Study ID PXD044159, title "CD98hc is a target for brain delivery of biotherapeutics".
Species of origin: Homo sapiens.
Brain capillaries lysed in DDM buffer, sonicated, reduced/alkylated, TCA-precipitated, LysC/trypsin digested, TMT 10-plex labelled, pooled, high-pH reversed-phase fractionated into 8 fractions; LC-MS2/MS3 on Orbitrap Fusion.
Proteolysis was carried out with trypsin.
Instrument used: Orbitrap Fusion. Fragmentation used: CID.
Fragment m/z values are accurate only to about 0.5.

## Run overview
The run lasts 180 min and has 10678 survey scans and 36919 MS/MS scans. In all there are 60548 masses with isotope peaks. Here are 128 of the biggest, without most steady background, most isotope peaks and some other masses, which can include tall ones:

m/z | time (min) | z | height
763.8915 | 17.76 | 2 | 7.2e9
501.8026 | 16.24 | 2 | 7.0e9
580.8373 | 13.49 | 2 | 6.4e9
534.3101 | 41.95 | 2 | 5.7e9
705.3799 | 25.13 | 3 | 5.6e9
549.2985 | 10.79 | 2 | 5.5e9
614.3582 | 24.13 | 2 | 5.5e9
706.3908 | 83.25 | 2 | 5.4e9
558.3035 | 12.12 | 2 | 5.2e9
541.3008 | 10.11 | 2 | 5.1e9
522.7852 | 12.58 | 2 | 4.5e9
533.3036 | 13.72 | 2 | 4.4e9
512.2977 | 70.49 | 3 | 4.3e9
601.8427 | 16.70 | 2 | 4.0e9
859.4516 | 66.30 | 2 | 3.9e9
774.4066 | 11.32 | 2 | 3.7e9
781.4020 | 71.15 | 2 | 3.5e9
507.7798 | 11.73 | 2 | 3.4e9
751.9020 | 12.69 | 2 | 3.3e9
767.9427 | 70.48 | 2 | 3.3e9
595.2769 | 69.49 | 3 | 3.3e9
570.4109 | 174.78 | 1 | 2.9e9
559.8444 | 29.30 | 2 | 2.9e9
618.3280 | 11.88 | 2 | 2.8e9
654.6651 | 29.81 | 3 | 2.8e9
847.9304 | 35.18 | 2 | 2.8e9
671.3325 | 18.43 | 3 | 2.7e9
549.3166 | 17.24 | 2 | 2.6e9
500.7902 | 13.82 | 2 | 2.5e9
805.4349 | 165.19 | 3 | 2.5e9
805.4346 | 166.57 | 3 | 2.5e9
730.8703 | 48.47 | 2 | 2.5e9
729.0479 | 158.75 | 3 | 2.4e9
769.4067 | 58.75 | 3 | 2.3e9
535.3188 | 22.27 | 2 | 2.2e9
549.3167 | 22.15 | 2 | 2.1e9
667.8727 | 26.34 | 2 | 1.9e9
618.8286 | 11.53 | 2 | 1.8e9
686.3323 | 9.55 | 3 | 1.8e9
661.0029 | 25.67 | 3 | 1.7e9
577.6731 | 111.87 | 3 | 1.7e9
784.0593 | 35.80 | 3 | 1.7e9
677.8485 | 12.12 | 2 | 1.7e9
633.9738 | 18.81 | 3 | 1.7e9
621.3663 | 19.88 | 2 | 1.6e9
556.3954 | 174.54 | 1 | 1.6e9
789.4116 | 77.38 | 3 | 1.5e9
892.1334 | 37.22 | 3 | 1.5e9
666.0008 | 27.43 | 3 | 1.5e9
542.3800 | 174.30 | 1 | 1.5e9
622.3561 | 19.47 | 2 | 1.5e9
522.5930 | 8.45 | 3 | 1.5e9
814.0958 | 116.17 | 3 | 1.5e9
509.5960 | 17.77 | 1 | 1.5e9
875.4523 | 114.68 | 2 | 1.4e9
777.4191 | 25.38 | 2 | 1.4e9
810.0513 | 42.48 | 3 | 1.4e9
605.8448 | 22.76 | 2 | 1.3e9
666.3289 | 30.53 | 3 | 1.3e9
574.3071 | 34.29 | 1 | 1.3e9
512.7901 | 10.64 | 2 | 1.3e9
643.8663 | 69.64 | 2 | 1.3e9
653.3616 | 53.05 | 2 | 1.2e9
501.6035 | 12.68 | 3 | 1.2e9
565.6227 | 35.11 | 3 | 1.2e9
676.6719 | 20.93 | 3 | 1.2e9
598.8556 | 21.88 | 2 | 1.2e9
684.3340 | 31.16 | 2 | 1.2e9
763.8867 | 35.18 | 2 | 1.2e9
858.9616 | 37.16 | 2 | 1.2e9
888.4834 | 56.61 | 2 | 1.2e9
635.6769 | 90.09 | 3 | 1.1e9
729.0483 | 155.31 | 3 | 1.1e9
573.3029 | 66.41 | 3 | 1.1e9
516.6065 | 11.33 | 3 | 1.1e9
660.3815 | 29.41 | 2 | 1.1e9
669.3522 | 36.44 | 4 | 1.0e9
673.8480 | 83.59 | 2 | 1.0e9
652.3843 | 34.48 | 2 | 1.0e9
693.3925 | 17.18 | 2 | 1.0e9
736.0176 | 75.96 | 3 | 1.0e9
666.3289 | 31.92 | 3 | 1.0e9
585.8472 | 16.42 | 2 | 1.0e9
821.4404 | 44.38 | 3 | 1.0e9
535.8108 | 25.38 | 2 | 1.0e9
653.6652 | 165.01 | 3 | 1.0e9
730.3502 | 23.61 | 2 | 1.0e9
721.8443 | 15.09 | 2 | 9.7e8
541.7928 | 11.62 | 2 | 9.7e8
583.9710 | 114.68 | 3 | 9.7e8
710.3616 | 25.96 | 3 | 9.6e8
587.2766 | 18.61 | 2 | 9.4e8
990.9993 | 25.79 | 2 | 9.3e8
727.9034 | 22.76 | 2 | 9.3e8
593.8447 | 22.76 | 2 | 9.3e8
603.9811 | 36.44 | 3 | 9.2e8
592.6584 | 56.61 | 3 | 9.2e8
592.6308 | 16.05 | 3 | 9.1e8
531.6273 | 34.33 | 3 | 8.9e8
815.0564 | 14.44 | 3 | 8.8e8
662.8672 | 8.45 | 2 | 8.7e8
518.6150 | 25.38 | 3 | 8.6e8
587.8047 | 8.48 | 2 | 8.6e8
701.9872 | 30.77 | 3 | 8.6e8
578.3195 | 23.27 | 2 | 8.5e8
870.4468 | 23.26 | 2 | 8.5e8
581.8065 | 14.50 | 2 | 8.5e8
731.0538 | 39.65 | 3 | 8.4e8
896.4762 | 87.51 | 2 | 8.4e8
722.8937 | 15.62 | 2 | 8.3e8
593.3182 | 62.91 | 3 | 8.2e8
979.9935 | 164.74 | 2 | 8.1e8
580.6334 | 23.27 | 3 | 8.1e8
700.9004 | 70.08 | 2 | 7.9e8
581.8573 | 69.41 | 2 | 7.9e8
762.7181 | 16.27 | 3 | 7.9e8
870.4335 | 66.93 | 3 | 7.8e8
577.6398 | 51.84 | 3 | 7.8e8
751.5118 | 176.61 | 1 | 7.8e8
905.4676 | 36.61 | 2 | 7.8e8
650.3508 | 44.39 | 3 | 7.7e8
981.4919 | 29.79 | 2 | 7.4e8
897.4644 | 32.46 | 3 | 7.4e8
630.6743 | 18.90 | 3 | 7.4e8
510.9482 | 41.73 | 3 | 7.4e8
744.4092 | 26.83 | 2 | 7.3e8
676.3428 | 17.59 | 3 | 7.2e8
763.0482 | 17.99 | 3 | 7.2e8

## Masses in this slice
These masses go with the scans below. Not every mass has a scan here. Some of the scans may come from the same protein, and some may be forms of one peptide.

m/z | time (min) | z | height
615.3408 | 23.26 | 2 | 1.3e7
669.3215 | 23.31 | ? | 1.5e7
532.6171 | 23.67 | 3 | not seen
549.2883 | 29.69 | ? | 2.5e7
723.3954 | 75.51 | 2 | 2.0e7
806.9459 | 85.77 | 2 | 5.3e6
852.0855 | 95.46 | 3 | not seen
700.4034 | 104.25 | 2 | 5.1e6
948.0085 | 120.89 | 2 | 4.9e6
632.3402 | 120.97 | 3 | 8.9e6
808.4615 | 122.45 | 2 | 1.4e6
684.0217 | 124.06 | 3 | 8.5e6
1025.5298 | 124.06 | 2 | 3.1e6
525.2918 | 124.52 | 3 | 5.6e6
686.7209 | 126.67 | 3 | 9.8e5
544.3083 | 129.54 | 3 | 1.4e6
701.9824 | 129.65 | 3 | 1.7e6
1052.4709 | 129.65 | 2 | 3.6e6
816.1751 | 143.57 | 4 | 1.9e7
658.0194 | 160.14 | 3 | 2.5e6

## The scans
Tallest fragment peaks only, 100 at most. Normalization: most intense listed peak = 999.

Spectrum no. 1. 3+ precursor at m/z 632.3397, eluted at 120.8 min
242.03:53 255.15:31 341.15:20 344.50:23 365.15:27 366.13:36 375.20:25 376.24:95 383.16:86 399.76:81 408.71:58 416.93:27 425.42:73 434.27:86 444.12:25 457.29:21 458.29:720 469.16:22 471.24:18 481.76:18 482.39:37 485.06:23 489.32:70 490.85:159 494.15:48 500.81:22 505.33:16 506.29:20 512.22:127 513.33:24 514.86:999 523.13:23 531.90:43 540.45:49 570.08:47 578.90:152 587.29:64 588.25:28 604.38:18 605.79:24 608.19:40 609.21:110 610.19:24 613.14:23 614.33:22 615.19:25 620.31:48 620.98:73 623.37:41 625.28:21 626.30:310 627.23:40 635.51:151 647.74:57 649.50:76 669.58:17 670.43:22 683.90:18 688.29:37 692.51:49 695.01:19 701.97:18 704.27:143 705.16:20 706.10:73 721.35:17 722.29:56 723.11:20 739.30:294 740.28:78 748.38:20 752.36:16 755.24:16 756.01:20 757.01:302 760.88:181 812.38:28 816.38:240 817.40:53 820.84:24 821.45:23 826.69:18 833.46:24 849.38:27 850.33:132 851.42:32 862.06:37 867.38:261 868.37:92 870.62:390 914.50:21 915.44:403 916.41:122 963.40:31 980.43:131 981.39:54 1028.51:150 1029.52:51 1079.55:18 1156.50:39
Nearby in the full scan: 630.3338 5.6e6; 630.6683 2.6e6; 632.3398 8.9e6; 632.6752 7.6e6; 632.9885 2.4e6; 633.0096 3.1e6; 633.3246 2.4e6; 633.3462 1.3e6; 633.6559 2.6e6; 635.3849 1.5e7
Possible peptides:
* [+229.1629]-DLETQVIQLNEQVH (confidence 0.99)
Annotation: 255.15 y2 +VH; 383.16 y3 +Q; 512.22 y4 +E; 739.30 y6 +LN; 867.38 y7 +Q; 434.27 y7^2; 980.43 y8 +I; 490.85 y8^2; 1079.55 y9 +V; 458.29 b2 +[+229.1629]-DL; 587.29 b3 +E; 688.29 b4 +T; 816.38 b5 +Q; 915.44 b6 +V; 1028.51 b7 +I; 514.86 b7^2; 1156.50 b8 +Q; 578.90 b8^2; 635.51 b9^2 +L; 757.01 b11^2 +NE; 870.62 b13^2 +QV; 365.15 y3-H2O; 366.13 y3-NH3; 494.15 y4-H2O; 608.19 y5-H2O; 609.21 y5-NH3; 722.29 y6-NH3; 850.33 y7-NH3; 513.33 y4+i; 588.25 b3+i; 610.19 y5-NH3+i; 723.11 y6-NH3+i; 740.28 y6+i; 817.40 b5+i; 851.42 y7-NH3+i; 868.37 y7+i; 916.41 b6+i; 981.39 y8+i; 1029.52 b7+i

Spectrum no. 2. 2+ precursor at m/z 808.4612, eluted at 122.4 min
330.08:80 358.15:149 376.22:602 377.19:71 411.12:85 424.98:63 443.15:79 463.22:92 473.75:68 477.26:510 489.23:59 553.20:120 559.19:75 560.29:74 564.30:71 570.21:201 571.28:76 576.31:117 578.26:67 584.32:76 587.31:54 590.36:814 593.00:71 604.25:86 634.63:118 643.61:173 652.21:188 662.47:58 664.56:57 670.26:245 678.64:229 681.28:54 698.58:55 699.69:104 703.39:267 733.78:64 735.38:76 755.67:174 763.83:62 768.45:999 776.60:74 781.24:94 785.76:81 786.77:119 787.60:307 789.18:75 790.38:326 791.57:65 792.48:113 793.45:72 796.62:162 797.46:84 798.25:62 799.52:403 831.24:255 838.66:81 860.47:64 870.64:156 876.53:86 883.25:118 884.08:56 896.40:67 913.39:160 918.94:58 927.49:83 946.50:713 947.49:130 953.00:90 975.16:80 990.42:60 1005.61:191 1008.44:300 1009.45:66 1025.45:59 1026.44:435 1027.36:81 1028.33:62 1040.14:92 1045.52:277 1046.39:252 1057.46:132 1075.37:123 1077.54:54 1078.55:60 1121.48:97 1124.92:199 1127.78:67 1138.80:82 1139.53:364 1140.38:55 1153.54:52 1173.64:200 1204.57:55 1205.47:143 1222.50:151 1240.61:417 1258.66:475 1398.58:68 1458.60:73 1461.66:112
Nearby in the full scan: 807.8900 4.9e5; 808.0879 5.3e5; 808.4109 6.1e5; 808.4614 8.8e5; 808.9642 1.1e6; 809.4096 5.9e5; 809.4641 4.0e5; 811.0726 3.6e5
Possible peptides:
* EAELQVDQILTK[+229.1629] (confidence 0.99)
Annotation: 376.22 y1 +K[+229.1629]; 477.26 y2 +T; 590.36 y3 +L; 703.39 y4 +I; 946.50 y6 +DQ; 473.75 y6^2; 1045.52 y7 +V; 1173.64 y8 +Q; 587.31 y8^2; 330.08 b3 +EAE; 443.15 b4 +L; 670.26 b6 +QV; 913.39 b8 +DQ; 1026.44 b9 +I; 1139.53 b10 +L; 1240.61 b11 +T; 358.15 y1-H2O; 553.20 b5-H2O; 652.21 b6-H2O; 896.40 b8-NH3; 1008.44 b9-H2O; 1121.48 b10-H2O; 1222.50 b11-H2O; 799.52 p-H2O^2; 377.19 y1+i; 947.49 y6+i; 1027.36 b9+i; 1140.38 b10+i

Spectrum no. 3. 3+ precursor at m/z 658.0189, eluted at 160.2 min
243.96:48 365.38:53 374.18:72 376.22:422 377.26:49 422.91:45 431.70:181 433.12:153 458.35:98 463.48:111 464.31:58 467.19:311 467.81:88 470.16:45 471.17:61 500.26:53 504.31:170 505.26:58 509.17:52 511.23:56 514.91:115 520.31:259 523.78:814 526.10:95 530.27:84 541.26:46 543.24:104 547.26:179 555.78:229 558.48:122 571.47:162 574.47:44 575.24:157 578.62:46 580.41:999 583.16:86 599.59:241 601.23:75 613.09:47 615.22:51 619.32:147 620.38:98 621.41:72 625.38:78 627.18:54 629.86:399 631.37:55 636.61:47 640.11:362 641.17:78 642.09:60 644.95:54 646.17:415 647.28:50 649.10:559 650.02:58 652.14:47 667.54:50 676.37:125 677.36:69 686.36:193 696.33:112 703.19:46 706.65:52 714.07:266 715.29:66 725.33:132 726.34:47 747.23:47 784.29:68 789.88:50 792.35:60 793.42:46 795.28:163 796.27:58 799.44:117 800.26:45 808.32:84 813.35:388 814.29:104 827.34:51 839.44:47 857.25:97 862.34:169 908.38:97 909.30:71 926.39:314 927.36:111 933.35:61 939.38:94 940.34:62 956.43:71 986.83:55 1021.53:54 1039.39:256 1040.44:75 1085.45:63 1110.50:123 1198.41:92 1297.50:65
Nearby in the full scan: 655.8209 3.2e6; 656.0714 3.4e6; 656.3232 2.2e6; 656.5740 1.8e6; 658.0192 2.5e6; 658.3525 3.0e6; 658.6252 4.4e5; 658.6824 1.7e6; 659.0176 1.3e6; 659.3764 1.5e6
Possible peptides:
* EQDDLLVLLADQDQK[+229.1629] (confidence 0.99)
Annotation: 376.22 y1 +K[+229.1629]; 504.31 y2 +Q; 619.32 y3 +D; 374.18 y4^2 +Q; 862.34 y5 +D; 431.70 y5^2; 933.35 y6 +A; 467.19 y6^2; 523.78 y7^2 +L; 580.41 y8^2 +L; 629.86 y9^2 +V; 686.36 y10^2 +L; 601.23 b5; 813.35 b7 +LV; 926.39 b8 +L; 1039.39 b9 +L; 520.31 b9^2; 1110.50 b10 +A; 555.78 b10^2; 514.91 y7-H2O^2; 571.47 y8-H2O^2; 470.16 b4-H2O; 471.17 b4-NH3; 583.16 b5-H2O; 696.33 b6-H2O; 795.28 b7-H2O; 908.38 b8-H2O; 1021.53 b9-H2O; 377.26 y1+i; 505.26 y2+i; 814.29 b7+i; 909.30 b8-H2O+i; 927.36 b8+i; 1040.44 b9+i

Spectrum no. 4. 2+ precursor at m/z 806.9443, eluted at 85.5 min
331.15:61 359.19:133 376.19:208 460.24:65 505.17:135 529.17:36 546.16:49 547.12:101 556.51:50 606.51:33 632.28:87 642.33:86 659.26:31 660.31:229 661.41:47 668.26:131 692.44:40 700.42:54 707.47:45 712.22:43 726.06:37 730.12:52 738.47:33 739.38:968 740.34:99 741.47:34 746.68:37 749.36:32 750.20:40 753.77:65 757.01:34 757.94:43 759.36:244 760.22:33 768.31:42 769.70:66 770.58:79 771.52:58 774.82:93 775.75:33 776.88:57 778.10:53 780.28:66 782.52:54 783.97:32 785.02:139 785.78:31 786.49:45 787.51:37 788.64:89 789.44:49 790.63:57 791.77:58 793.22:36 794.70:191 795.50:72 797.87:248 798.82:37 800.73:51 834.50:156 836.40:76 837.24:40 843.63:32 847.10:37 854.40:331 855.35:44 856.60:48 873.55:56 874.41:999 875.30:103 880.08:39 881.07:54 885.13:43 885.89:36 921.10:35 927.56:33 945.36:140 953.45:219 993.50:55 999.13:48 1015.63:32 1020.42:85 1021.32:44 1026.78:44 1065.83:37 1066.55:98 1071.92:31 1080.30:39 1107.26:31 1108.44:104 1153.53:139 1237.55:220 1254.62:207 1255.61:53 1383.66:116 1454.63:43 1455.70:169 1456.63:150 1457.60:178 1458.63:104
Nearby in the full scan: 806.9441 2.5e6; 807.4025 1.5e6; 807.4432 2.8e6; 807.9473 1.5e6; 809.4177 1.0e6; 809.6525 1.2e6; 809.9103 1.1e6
Possible peptides:
* [+229.1629]-ETSLVDAYEK[+229.1629] (confidence 0.99)
Annotation: 376.19 y1 +K[+229.1629]; 505.17 y2 +E; 668.26 y3 +Y; 739.38 y4 +A; 854.40 y5 +D; 953.45 y6 +V; 1066.55 y7 +L; 1153.53 y8 +S; 1254.62 y9 +T; 359.19 b1 +[+229.1629]-E; 460.24 b2 +T; 547.12 b3 +S; 660.31 b4 +L; 759.36 b5 +V; 874.41 b6 +D; 945.36 b7 +A; 1108.44 b8 +Y; 1237.55 b9 +E; 836.40 y5-H2O; 529.17 b3-H2O; 642.33 b4-H2O; 331.15 a1; 632.28 a4; 797.87 p-H2O^2; 661.41 b4+i; 740.34 y4+i; 760.22 b5+i; 837.24 y5-H2O+i; 855.35 y5+i; 875.30 b6+i; 1255.61 y9+i

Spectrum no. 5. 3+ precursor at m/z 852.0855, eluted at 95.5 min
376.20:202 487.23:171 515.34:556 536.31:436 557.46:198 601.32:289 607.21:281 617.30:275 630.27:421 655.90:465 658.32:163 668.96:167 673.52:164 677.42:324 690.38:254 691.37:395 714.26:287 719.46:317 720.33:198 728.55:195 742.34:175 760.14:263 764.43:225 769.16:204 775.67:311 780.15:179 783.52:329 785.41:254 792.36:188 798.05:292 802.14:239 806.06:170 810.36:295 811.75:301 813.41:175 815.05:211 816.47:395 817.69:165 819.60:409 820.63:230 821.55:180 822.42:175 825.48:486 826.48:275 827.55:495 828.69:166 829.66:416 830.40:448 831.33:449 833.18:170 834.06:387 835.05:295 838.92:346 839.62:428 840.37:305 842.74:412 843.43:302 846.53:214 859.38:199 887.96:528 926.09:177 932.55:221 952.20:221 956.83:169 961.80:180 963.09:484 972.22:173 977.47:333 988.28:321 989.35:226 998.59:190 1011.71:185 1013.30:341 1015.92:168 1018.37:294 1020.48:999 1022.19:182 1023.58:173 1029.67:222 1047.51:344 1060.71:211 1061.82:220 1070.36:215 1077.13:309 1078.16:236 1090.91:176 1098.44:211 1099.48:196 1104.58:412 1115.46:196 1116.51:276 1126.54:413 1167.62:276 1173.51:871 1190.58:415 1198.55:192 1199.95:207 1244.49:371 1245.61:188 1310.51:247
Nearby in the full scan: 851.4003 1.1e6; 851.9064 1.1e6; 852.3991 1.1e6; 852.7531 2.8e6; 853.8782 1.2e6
Possible peptides:
* [+229.1629]-EIELLC[+57.0215]QEHGQENDDLVQR (confidence 0.99)
Annotation: 515.34 y4; 630.27 y5 +D; 859.38 y7 +ND; 1116.51 y9 +QE; 1173.51 y10 +G; 1310.51 y11 +H; 655.90 y11^2; 977.47 y16^2; 601.32 b3 +[+229.1629]-EIE; 827.55 b5 +LL; 1115.46 b7 +C[+57.0215]Q; 691.37 b9^2 +EH; 963.09 b14^2; 1020.48 b15^2 +D; 1077.13 b16^2 +L; 1126.54 b17^2 +V; 1190.58 b18^2 +Q; 828.69 b5+i

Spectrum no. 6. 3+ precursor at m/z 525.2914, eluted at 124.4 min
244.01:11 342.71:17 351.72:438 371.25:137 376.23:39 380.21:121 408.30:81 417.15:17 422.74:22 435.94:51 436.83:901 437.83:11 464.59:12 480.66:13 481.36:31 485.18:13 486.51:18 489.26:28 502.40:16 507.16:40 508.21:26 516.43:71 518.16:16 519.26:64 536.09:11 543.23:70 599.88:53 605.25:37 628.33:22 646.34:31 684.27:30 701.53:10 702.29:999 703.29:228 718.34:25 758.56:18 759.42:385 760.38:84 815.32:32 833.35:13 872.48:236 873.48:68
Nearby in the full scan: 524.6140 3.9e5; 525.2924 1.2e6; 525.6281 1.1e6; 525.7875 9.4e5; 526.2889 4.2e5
Possible peptides:
* [+229.1629]-SEISLLPSDIDR (confidence 0.99)
Annotation: 605.25 y5; 702.29 y6 +P; 351.72 y6^2; 815.32 y7 +L; 408.30 y7^2; 646.34 b4; 759.42 b5 +L; 380.21 b5^2; 872.48 b6 +L; 436.83 b6^2; 684.27 y6-H2O; 628.33 b4-H2O; 703.29 y6+i; 760.38 b5+i; 873.48 b6+i

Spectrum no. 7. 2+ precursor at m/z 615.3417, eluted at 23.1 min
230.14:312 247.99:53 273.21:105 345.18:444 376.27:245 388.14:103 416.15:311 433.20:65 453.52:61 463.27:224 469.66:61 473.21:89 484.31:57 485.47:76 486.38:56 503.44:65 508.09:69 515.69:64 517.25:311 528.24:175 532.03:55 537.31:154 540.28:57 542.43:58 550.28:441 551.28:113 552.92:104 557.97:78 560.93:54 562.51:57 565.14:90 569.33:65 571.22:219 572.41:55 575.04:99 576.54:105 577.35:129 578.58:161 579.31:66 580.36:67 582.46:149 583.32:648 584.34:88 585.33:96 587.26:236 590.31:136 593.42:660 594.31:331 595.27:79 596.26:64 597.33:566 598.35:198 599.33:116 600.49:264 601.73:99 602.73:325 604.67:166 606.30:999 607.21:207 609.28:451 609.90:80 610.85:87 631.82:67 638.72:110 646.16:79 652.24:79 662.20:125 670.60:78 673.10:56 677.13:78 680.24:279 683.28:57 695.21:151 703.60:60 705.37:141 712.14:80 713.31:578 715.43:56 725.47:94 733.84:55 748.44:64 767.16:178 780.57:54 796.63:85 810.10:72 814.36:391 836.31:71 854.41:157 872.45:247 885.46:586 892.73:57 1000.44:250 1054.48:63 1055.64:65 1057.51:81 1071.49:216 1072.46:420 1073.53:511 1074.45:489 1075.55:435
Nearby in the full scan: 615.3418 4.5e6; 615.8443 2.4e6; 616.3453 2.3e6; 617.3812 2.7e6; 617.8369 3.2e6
Possible peptides:
* [+229.1629]-DATYSSK[+229.1629] (confidence 0.99)
Annotation: 376.27 y1 +K[+229.1629]; 463.27 y2 +S; 550.28 y3 +S; 713.31 y4 +Y; 814.36 y5 +T; 885.46 y6 +A; 345.18 b1 +[+229.1629]-D; 416.15 b2 +A; 517.25 b3 +T; 680.24 b4 +Y; 854.41 b6 +SS; 662.20 b4-H2O; 836.31 b6-H2O; 388.14 a2; 606.30 p-H2O^2; 551.28 y3+i

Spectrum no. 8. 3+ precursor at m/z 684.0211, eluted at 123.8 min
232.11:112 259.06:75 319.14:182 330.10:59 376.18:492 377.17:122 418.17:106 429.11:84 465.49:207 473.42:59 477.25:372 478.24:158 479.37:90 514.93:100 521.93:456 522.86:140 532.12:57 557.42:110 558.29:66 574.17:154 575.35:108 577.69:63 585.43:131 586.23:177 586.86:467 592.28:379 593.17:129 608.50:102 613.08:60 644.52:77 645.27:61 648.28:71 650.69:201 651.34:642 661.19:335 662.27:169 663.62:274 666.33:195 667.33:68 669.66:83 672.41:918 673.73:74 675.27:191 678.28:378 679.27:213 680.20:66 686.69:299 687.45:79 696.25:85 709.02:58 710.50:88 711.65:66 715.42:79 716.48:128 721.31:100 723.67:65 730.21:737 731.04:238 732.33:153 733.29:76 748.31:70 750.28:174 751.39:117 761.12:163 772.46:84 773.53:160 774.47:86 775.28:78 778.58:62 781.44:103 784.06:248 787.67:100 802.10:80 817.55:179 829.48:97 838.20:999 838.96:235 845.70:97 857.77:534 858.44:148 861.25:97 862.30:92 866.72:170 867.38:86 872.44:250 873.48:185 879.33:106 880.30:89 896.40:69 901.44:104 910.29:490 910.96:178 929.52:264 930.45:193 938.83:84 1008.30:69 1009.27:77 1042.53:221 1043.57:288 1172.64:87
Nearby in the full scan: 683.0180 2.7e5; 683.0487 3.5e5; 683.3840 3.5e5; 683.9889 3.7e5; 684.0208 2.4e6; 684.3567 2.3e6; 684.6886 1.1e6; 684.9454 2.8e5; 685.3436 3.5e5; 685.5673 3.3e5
Possible peptides:
* [+229.1629]-LTLSEVGLEEASDTGSGR (confidence 0.99)
Annotation: 232.11 y2 +GR; 319.14 y3 +S; 376.18 y4 +G; 477.25 y5 +T; 592.28 y6 +D; 679.27 y7 +S; 750.28 y8 +A; 879.33 y9 +E; 1008.30 y10 +E; 557.42 b3 +[+229.1629]-LTL; 644.52 b4 +S; 773.53 b5 +E; 872.44 b6 +V; 929.52 b7 +G; 1042.53 b8 +L; 521.93 b8^2; 586.23 b9^2 +E; 651.34 b10^2 +E; 730.21 b12^2 +AS; 787.67 b13^2 +D; 838.20 b14^2 +T; 866.72 b15^2 +G; 910.29 b16^2 +S; 732.33 y8-H2O; 778.58 b13-H2O^2; 678.28 p-H2O^3; 377.17 y4+i; 478.24 y5+i; 593.17 y6+i; 680.20 y7+i; 774.47 b5+i; 930.45 b7+i

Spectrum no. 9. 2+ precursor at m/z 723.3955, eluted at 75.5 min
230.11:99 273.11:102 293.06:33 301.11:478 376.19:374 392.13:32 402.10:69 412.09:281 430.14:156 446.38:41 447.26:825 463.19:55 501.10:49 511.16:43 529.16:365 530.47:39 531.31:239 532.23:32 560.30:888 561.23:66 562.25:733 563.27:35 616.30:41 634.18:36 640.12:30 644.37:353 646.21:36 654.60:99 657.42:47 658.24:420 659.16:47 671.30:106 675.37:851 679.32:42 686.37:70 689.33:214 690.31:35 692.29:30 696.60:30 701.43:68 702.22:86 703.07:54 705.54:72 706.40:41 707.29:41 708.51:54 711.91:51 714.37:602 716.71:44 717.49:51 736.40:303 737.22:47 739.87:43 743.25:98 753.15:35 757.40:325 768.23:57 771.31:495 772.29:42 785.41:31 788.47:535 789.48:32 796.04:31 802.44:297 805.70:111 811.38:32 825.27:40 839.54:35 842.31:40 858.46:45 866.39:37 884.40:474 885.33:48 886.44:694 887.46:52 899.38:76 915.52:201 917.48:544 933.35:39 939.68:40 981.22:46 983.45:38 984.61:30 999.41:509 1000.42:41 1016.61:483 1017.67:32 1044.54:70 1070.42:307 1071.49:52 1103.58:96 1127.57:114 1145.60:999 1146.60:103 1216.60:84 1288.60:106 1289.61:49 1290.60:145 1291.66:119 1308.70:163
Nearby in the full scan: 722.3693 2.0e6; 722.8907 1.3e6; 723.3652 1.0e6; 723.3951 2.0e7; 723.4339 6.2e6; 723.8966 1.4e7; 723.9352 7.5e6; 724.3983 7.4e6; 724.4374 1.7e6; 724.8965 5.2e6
Possible peptides:
* HYEVEILDAK[+229.1629] (confidence 0.99)
Annotation: 376.19 y1 +K[+229.1629]; 447.26 y2 +A; 562.25 y3 +D; 675.37 y4 +L; 788.47 y5 +I; 917.48 y6 +E; 1016.61 y7 +V; 1145.60 y8 +E; 1308.70 y9 +Y; 301.11 b2 +HY; 430.14 b3 +E; 529.16 b4 +V; 658.24 b5 +E; 771.31 b6 +I; 884.40 b7 +L; 999.41 b8 +D; 1070.42 b9 +A; 657.42 y4-H2O; 1127.57 y8-H2O; 1290.60 y9-H2O; 412.09 b3-H2O; 511.16 b4-H2O; 866.39 b7-H2O; 273.11 a2; 402.10 a3; 501.10 a4; 714.37 p-H2O^2; 563.27 y3+i; 659.16 b5+i; 772.29 b6+i; 789.48 y5+i; 885.33 b7+i; 1000.42 b8+i; 1017.67 y7+i; 1071.49 b9+i; 1146.60 y8+i

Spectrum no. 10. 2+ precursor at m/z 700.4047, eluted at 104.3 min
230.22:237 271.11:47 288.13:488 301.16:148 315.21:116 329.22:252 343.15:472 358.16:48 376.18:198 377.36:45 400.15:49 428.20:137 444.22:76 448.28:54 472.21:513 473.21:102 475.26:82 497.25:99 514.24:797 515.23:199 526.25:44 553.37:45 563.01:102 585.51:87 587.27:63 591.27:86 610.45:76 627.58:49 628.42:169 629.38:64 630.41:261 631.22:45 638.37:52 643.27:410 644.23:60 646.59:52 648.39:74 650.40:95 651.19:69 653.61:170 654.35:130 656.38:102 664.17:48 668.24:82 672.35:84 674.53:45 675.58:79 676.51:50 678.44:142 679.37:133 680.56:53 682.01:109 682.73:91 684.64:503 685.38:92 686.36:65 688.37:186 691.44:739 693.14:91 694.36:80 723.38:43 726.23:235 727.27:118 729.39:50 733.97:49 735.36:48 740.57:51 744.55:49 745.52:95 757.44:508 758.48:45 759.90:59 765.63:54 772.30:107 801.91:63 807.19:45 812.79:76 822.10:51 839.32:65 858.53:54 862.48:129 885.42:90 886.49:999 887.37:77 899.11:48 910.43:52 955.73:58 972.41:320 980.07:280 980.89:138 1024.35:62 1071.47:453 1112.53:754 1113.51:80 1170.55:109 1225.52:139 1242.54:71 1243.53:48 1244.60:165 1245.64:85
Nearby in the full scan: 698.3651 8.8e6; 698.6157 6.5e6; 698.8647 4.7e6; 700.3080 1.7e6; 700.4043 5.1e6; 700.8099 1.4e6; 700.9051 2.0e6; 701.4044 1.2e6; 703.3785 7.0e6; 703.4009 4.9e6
Possible peptides:
* [+229.1629]-VVSLEEPELR (confidence 0.99)
Annotation: 288.13 y2 +LR; 514.24 y4 +PE; 643.27 y5 +E; 772.30 y6 +E; 885.42 y7 +L; 972.41 y8 +S; 1071.47 y9 +V; 329.22 b1 +[+229.1629]-V; 428.20 b2 +V; 515.23 b3 +S; 628.42 b4 +L; 757.44 b5 +E; 886.49 b6 +E; 1112.53 b8 +PE; 1225.52 b9 +L; 271.11 y2-NH3; 610.45 b4-H2O; 301.16 a1; 729.39 a5; 497.25 b3-H2O or y4-NH3; 691.44 p-H2O^2; 629.38 b4+i; 644.23 y5+i; 758.48 b5+i; 887.37 b6+i; 1113.51 b8+i

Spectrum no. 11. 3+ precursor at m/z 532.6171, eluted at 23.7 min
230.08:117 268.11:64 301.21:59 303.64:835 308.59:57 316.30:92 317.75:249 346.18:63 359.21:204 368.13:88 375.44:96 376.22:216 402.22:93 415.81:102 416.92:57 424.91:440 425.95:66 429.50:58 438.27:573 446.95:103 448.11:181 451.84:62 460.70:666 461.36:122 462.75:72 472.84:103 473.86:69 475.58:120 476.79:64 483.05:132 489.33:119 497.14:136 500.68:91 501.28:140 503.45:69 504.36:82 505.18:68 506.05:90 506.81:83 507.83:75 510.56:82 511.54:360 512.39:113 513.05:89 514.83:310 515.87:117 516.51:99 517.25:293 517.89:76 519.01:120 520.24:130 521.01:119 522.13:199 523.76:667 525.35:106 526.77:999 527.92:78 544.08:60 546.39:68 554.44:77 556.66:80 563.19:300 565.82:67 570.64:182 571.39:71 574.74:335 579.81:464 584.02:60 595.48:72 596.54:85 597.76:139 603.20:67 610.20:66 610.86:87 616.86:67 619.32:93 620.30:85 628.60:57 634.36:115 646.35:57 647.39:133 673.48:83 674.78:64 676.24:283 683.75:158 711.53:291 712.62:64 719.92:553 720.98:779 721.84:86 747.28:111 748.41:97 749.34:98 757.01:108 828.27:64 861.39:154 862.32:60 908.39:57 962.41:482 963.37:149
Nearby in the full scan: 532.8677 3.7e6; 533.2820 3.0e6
Possible peptides:
* [+229.1629]-AHPVTNAIDGSER (confidence 0.99)
Annotation: 448.11 y4; 563.19 y5 +D; 676.24 y6 +I; 747.28 y7 +A; 861.39 y8 +N; 962.41 y9 +T; 579.81 y11^2 +PV; 301.21 b1 +[+229.1629]-A; 438.27 b2 +H; 268.11 b3^2 +P; 634.36 b4 +V; 317.75 b4^2; 368.13 b5^2 +T; 460.70 b7^2 +NA; 574.74 b9^2 +ID; 603.20 b10^2 +G; 711.53 b12^2 +SE; 565.82 b9-H2O^2; 517.25 b8^2 or b3-H2O; 526.77 p-H2O^3; 862.32 y8+i; 963.37 y9+i

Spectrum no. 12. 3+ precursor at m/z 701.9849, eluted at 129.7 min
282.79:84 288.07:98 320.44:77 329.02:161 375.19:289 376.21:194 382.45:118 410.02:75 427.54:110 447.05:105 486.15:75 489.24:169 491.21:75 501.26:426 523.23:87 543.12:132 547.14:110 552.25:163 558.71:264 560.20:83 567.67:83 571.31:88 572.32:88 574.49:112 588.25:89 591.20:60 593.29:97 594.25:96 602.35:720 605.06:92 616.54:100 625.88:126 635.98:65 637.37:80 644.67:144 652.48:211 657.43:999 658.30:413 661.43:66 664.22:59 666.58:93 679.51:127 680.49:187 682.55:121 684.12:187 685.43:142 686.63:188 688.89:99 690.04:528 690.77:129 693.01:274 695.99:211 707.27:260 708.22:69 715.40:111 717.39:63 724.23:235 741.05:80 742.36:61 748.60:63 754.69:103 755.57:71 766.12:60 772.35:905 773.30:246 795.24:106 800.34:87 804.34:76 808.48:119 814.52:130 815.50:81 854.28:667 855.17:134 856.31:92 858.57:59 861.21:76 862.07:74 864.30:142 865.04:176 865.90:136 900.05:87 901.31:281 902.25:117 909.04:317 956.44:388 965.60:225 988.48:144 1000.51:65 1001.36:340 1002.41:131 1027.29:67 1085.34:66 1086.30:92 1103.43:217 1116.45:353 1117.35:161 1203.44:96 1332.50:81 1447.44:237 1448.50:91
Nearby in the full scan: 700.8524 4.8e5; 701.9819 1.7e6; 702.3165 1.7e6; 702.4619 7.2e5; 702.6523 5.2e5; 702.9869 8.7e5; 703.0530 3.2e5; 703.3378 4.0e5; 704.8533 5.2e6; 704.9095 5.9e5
Possible peptides:
* [+229.1629]-GEMC[+57.0215]FFDSEDPANSLR (confidence 0.99)
Annotation: 288.07 y2 +LR; 375.19 y3 +S; 489.24 y4 +N; 560.20 y5 +A; 657.43 y6 +P; 772.35 y7 +D; 901.31 y8 +E; 988.48 y9 +S; 1103.43 y10 +D; 552.25 y10^2; 625.88 y11^2 +F; 547.14 b3 +[+229.1629]-GEM; 707.27 b4 +C[+57.0215]; 854.28 b5 +F; 1001.36 b6 +F; 501.26 b6^2; 1116.45 b7 +D; 1203.44 b8 +S; 602.35 b8^2; 1332.50 b9 +E; 1447.44 b10 +D; 724.23 b10^2; 808.48 b12^2 +PA; 909.04 b14^2 +NS; 965.60 b15^2 +L; 1085.34 y10-H2O; 593.29 b8-H2O^2; 715.40 b10-H2O^2; 956.44 b15-H2O^2; 695.99 p-H2O^3; 658.30 y6+i; 708.22 b4+i; 773.30 y7+i; 855.17 b5+i; 902.25 y8+i; 1002.41 b6+i; 1117.35 b7+i; 1448.50 b10+i

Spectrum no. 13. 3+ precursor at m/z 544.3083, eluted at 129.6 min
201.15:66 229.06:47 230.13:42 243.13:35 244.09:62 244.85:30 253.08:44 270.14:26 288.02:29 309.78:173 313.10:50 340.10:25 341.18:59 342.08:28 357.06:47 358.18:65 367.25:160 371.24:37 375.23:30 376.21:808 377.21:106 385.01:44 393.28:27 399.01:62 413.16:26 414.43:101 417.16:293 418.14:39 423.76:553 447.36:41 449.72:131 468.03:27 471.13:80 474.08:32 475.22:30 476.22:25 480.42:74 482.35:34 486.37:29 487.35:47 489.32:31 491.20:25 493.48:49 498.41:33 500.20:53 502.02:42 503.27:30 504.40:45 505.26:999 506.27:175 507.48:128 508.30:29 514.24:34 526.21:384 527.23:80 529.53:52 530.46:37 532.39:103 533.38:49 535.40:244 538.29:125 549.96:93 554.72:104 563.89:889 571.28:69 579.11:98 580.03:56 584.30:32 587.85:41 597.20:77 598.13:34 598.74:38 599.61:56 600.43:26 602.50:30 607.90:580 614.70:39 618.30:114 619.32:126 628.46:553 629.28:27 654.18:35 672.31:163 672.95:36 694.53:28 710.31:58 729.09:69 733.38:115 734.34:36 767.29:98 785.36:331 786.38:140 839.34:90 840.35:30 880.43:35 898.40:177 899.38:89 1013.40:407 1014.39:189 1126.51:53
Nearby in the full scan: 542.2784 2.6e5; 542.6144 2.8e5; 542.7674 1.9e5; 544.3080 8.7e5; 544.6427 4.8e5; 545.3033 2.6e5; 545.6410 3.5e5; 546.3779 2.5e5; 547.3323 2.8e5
Possible peptides:
* [+229.1629]-QFLDDHRNK[+229.1629] (confidence 0.70)
Annotation: 376.21 y1 +K[+229.1629]; 898.40 y5; 449.72 y5^2; 1013.40 y6 +D; 1126.51 y7 +L; 563.89 y7^2; 505.26 b2 +[+229.1629]-QF; 618.30 b3 +L; 309.78 b3^2; 733.38 b4 +D; 367.25 b4^2; 571.28 b7^2 +DHR; 628.46 b8^2 +N; 554.72 y7-H2O^2; 619.32 b8-H2O^2; 538.29 p-H2O^3; 377.21 y1+i; 506.27 b2+i; 734.34 b4+i; 899.38 y5+i; 1014.39 y6+i

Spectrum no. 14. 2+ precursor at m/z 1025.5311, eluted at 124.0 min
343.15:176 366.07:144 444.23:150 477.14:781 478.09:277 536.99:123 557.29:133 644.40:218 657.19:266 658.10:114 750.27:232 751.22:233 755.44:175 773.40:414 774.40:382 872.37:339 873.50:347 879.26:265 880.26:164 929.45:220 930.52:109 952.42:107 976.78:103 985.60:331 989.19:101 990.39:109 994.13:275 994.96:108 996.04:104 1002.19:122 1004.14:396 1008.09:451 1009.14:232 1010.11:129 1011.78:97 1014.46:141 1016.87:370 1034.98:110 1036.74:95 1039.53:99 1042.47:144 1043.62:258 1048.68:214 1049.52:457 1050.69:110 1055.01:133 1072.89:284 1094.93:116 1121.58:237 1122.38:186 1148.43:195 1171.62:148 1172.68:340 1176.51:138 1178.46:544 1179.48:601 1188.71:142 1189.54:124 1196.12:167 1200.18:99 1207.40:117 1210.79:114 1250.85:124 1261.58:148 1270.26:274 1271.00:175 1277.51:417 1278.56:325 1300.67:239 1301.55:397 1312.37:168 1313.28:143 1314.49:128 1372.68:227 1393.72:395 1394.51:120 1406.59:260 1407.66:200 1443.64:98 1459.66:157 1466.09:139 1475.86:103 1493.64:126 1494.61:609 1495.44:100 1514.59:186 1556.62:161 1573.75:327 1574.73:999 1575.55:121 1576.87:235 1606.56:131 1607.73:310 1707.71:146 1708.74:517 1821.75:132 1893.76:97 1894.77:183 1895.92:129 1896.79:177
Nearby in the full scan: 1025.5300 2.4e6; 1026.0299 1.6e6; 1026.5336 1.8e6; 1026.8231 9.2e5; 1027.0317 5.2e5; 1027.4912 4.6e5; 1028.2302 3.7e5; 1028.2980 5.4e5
The same neutral mass as scan 8, at another charge and at about the same time. Recurring here: that scan's b4, b5, b6, b7, b8, y5, y8 and y9.
Possible peptides:
* [+229.1629]-LTLSEVGLEEASDTGSGR (confidence 0.99)
Annotation: 477.14 y5; 750.27 y8 +ASD; 879.26 y9 +E; 1121.58 y11 +LE; 1178.46 y12 +G; 1277.51 y13 +V; 1406.59 y14 +E; 1493.64 y15 +S; 1606.56 y16 +L; 1707.71 y17 +T; 343.15 b1 +[+229.1629]-L; 444.23 b2 +T; 557.29 b3 +L; 644.40 b4 +S; 773.40 b5 +E; 872.37 b6 +V; 929.45 b7 +G; 1042.47 b8 +L; 1171.62 b9 +E; 1300.67 b10 +E; 1573.75 b13 +ASD; 755.44 b5-H2O; 1016.87 p-H2O^2; 478.09 y5+i; 880.26 y9+i; 930.52 b7+i; 1122.38 y11+i; 1278.56 y13+i; 1407.66 y14+i

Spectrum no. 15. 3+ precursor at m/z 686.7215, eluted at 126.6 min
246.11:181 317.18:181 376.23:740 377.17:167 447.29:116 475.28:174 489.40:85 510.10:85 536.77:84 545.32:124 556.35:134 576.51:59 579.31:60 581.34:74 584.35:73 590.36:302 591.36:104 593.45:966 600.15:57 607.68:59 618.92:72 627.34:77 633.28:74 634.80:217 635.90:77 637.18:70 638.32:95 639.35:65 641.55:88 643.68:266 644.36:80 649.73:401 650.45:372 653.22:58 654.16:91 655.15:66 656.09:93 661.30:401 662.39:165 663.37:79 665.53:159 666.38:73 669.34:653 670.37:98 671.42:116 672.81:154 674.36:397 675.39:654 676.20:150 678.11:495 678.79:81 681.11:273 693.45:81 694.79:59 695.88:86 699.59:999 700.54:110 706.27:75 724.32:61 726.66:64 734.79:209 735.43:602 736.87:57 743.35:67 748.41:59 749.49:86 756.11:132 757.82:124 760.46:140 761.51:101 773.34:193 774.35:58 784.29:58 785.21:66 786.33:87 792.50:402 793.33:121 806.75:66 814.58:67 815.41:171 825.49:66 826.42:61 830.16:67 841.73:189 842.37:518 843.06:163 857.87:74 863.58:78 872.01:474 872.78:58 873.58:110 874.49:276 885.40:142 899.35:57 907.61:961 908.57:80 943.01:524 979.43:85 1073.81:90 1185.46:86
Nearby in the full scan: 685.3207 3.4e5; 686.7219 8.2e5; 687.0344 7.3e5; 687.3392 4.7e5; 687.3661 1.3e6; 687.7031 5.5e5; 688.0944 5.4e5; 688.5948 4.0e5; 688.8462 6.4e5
Possible peptides:
* [+229.1629]-DIQDENQLLVADVK[+229.1629] (confidence 0.90)
Annotation: 376.23 y1 +K[+229.1629]; 475.28 y2 +V; 590.36 y3 +D; 661.30 y4 +A; 760.46 y5 +V; 873.58 y6 +L; 736.87 y11^2; 536.77 b7^2; 1185.46 b8 +L; 593.45 b8^2; 649.73 b9^2 +L; 699.59 b10^2 +V; 734.79 b11^2 +A; 792.50 b12^2 +D; 842.37 b13^2 +V; 644.36 y4-NH3; 584.35 b8-H2O^2; 317.18 a1; 377.17 y1+i; 591.36 y3+i; 662.39 y4+i

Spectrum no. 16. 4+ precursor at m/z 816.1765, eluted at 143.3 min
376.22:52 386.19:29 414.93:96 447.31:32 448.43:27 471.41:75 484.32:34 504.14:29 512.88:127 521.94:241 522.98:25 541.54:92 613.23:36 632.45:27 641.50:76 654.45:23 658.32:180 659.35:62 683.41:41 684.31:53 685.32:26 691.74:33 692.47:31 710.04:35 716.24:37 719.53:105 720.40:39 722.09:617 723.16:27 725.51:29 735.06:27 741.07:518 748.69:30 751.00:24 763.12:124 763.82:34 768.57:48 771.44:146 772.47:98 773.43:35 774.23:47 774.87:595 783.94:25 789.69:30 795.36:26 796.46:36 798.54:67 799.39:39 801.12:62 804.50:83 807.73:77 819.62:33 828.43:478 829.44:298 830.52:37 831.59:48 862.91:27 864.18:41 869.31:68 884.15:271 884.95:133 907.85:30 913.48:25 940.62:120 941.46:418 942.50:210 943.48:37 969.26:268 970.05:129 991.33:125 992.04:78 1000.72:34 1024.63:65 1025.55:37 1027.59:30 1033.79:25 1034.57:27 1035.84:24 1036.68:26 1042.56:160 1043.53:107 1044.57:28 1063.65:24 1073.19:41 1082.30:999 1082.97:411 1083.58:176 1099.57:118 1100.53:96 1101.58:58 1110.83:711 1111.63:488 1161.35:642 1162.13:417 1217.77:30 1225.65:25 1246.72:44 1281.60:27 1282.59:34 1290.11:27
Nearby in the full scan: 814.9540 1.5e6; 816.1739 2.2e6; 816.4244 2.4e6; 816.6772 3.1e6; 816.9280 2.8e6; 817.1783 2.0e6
Possible peptides:
* [+229.1629]-EALDLGITGPEGIEISRPEELEAEATHR (confidence 0.99)
Annotation: 484.32 y4; 613.23 y5 +E; 684.31 y6 +A; 1281.60 y11; 719.53 y12^2 +R; 763.12 y13^2 +S; 884.15 y15^2 +EI; 940.62 y16^2 +I; 969.26 y17^2 +G; 1082.30 y19^2 +PE; 722.09 y19^3; 1110.83 y20^2 +G; 741.07 y20^3; 1161.35 y21^2 +T; 658.32 b4; 771.44 b5 +L; 828.43 b6 +G; 414.93 b6^2; 941.46 b7 +I; 1042.56 b8 +T; 521.94 b8^2; 1099.57 b9 +G; 991.33 b17^2; 795.36 y7-H2O; 659.35 b4+i; 685.32 y6+i; 829.44 b6+i; 942.50 b7+i; 1043.53 b8+i; 1100.53 b9+i

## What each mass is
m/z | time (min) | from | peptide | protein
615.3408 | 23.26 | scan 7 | [+229.1629]-DATYSSK[+229.1629] | DKK2
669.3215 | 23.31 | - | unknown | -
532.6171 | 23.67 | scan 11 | [+229.1629]-AHPVTNAIDGSER | LAMA3
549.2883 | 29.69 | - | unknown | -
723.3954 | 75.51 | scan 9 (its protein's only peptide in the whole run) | HYEVEILDAK[+229.1629] | TECR (rests on one peptide)
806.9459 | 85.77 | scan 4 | [+229.1629]-ETSLVDAYEK[+229.1629] | DPYSL5
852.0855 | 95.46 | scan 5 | [+229.1629]-EIELLC[+57.0215]QEHGQENDDLVQR | MAPRE2
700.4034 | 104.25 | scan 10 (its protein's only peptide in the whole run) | [+229.1629]-VVSLEEPELR | NTRK3 (rests on one peptide)
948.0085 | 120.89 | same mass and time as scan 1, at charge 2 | [+229.1629]-DLETQVIQLNEQVH | MAPRE2
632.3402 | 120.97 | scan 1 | [+229.1629]-DLETQVIQLNEQVH | MAPRE2
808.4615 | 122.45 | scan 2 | EAELQVDQILTK[+229.1629] | LAMA3
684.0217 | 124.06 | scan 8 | [+229.1629]-LTLSEVGLEEASDTGSGR | LAMA3
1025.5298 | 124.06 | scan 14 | [+229.1629]-LTLSEVGLEEASDTGSGR | LAMA3
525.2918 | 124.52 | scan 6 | [+229.1629]-SEISLLPSDIDR | GPD2
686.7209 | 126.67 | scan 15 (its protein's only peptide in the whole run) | [+229.1629]-DIQDENQLLVADVK[+229.1629] | STX11 (rests on one peptide)
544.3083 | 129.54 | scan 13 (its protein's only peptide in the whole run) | [+229.1629]-QFLDDHRNK[+229.1629] (uncertain) | CEP152, if the peptide is right (rests on one peptide)
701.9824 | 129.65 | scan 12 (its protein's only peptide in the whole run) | [+229.1629]-GEMC[+57.0215]FFDSEDPANSLR | ITM2A (rests on one peptide)
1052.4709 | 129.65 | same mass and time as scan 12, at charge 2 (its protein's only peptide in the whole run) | [+229.1629]-GEMC[+57.0215]FFDSEDPANSLR | ITM2A (rests on one peptide)
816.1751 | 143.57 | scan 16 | [+229.1629]-EALDLGITGPEGIEISRPEELEAEATHR | DPYSL5
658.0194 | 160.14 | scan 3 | EQDDLLVLLADQDQK[+229.1629] | USO1

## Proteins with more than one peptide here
- Scans 1 and 5: 2 peptides of Microtubule-associated protein RP/EB family member 2 (MAPRE2, Q15555). These scans cover residues 239-252 and 274-292 of its 327 residues.
- Scans 2, 8, 11 and 14: 3 peptides of Laminin subunit alpha-3 (LAMA3, Q16787). These scans cover residues 113-125, 1629-1646 and 2468-2479 of its 3333 residues.
- Scans 4 and 16: 2 peptides of Dihydropyrimidinase-related protein 5 (DPYSL5, Q9BPU6). These scans cover residues 106-115 and 204-231 of its 564 residues.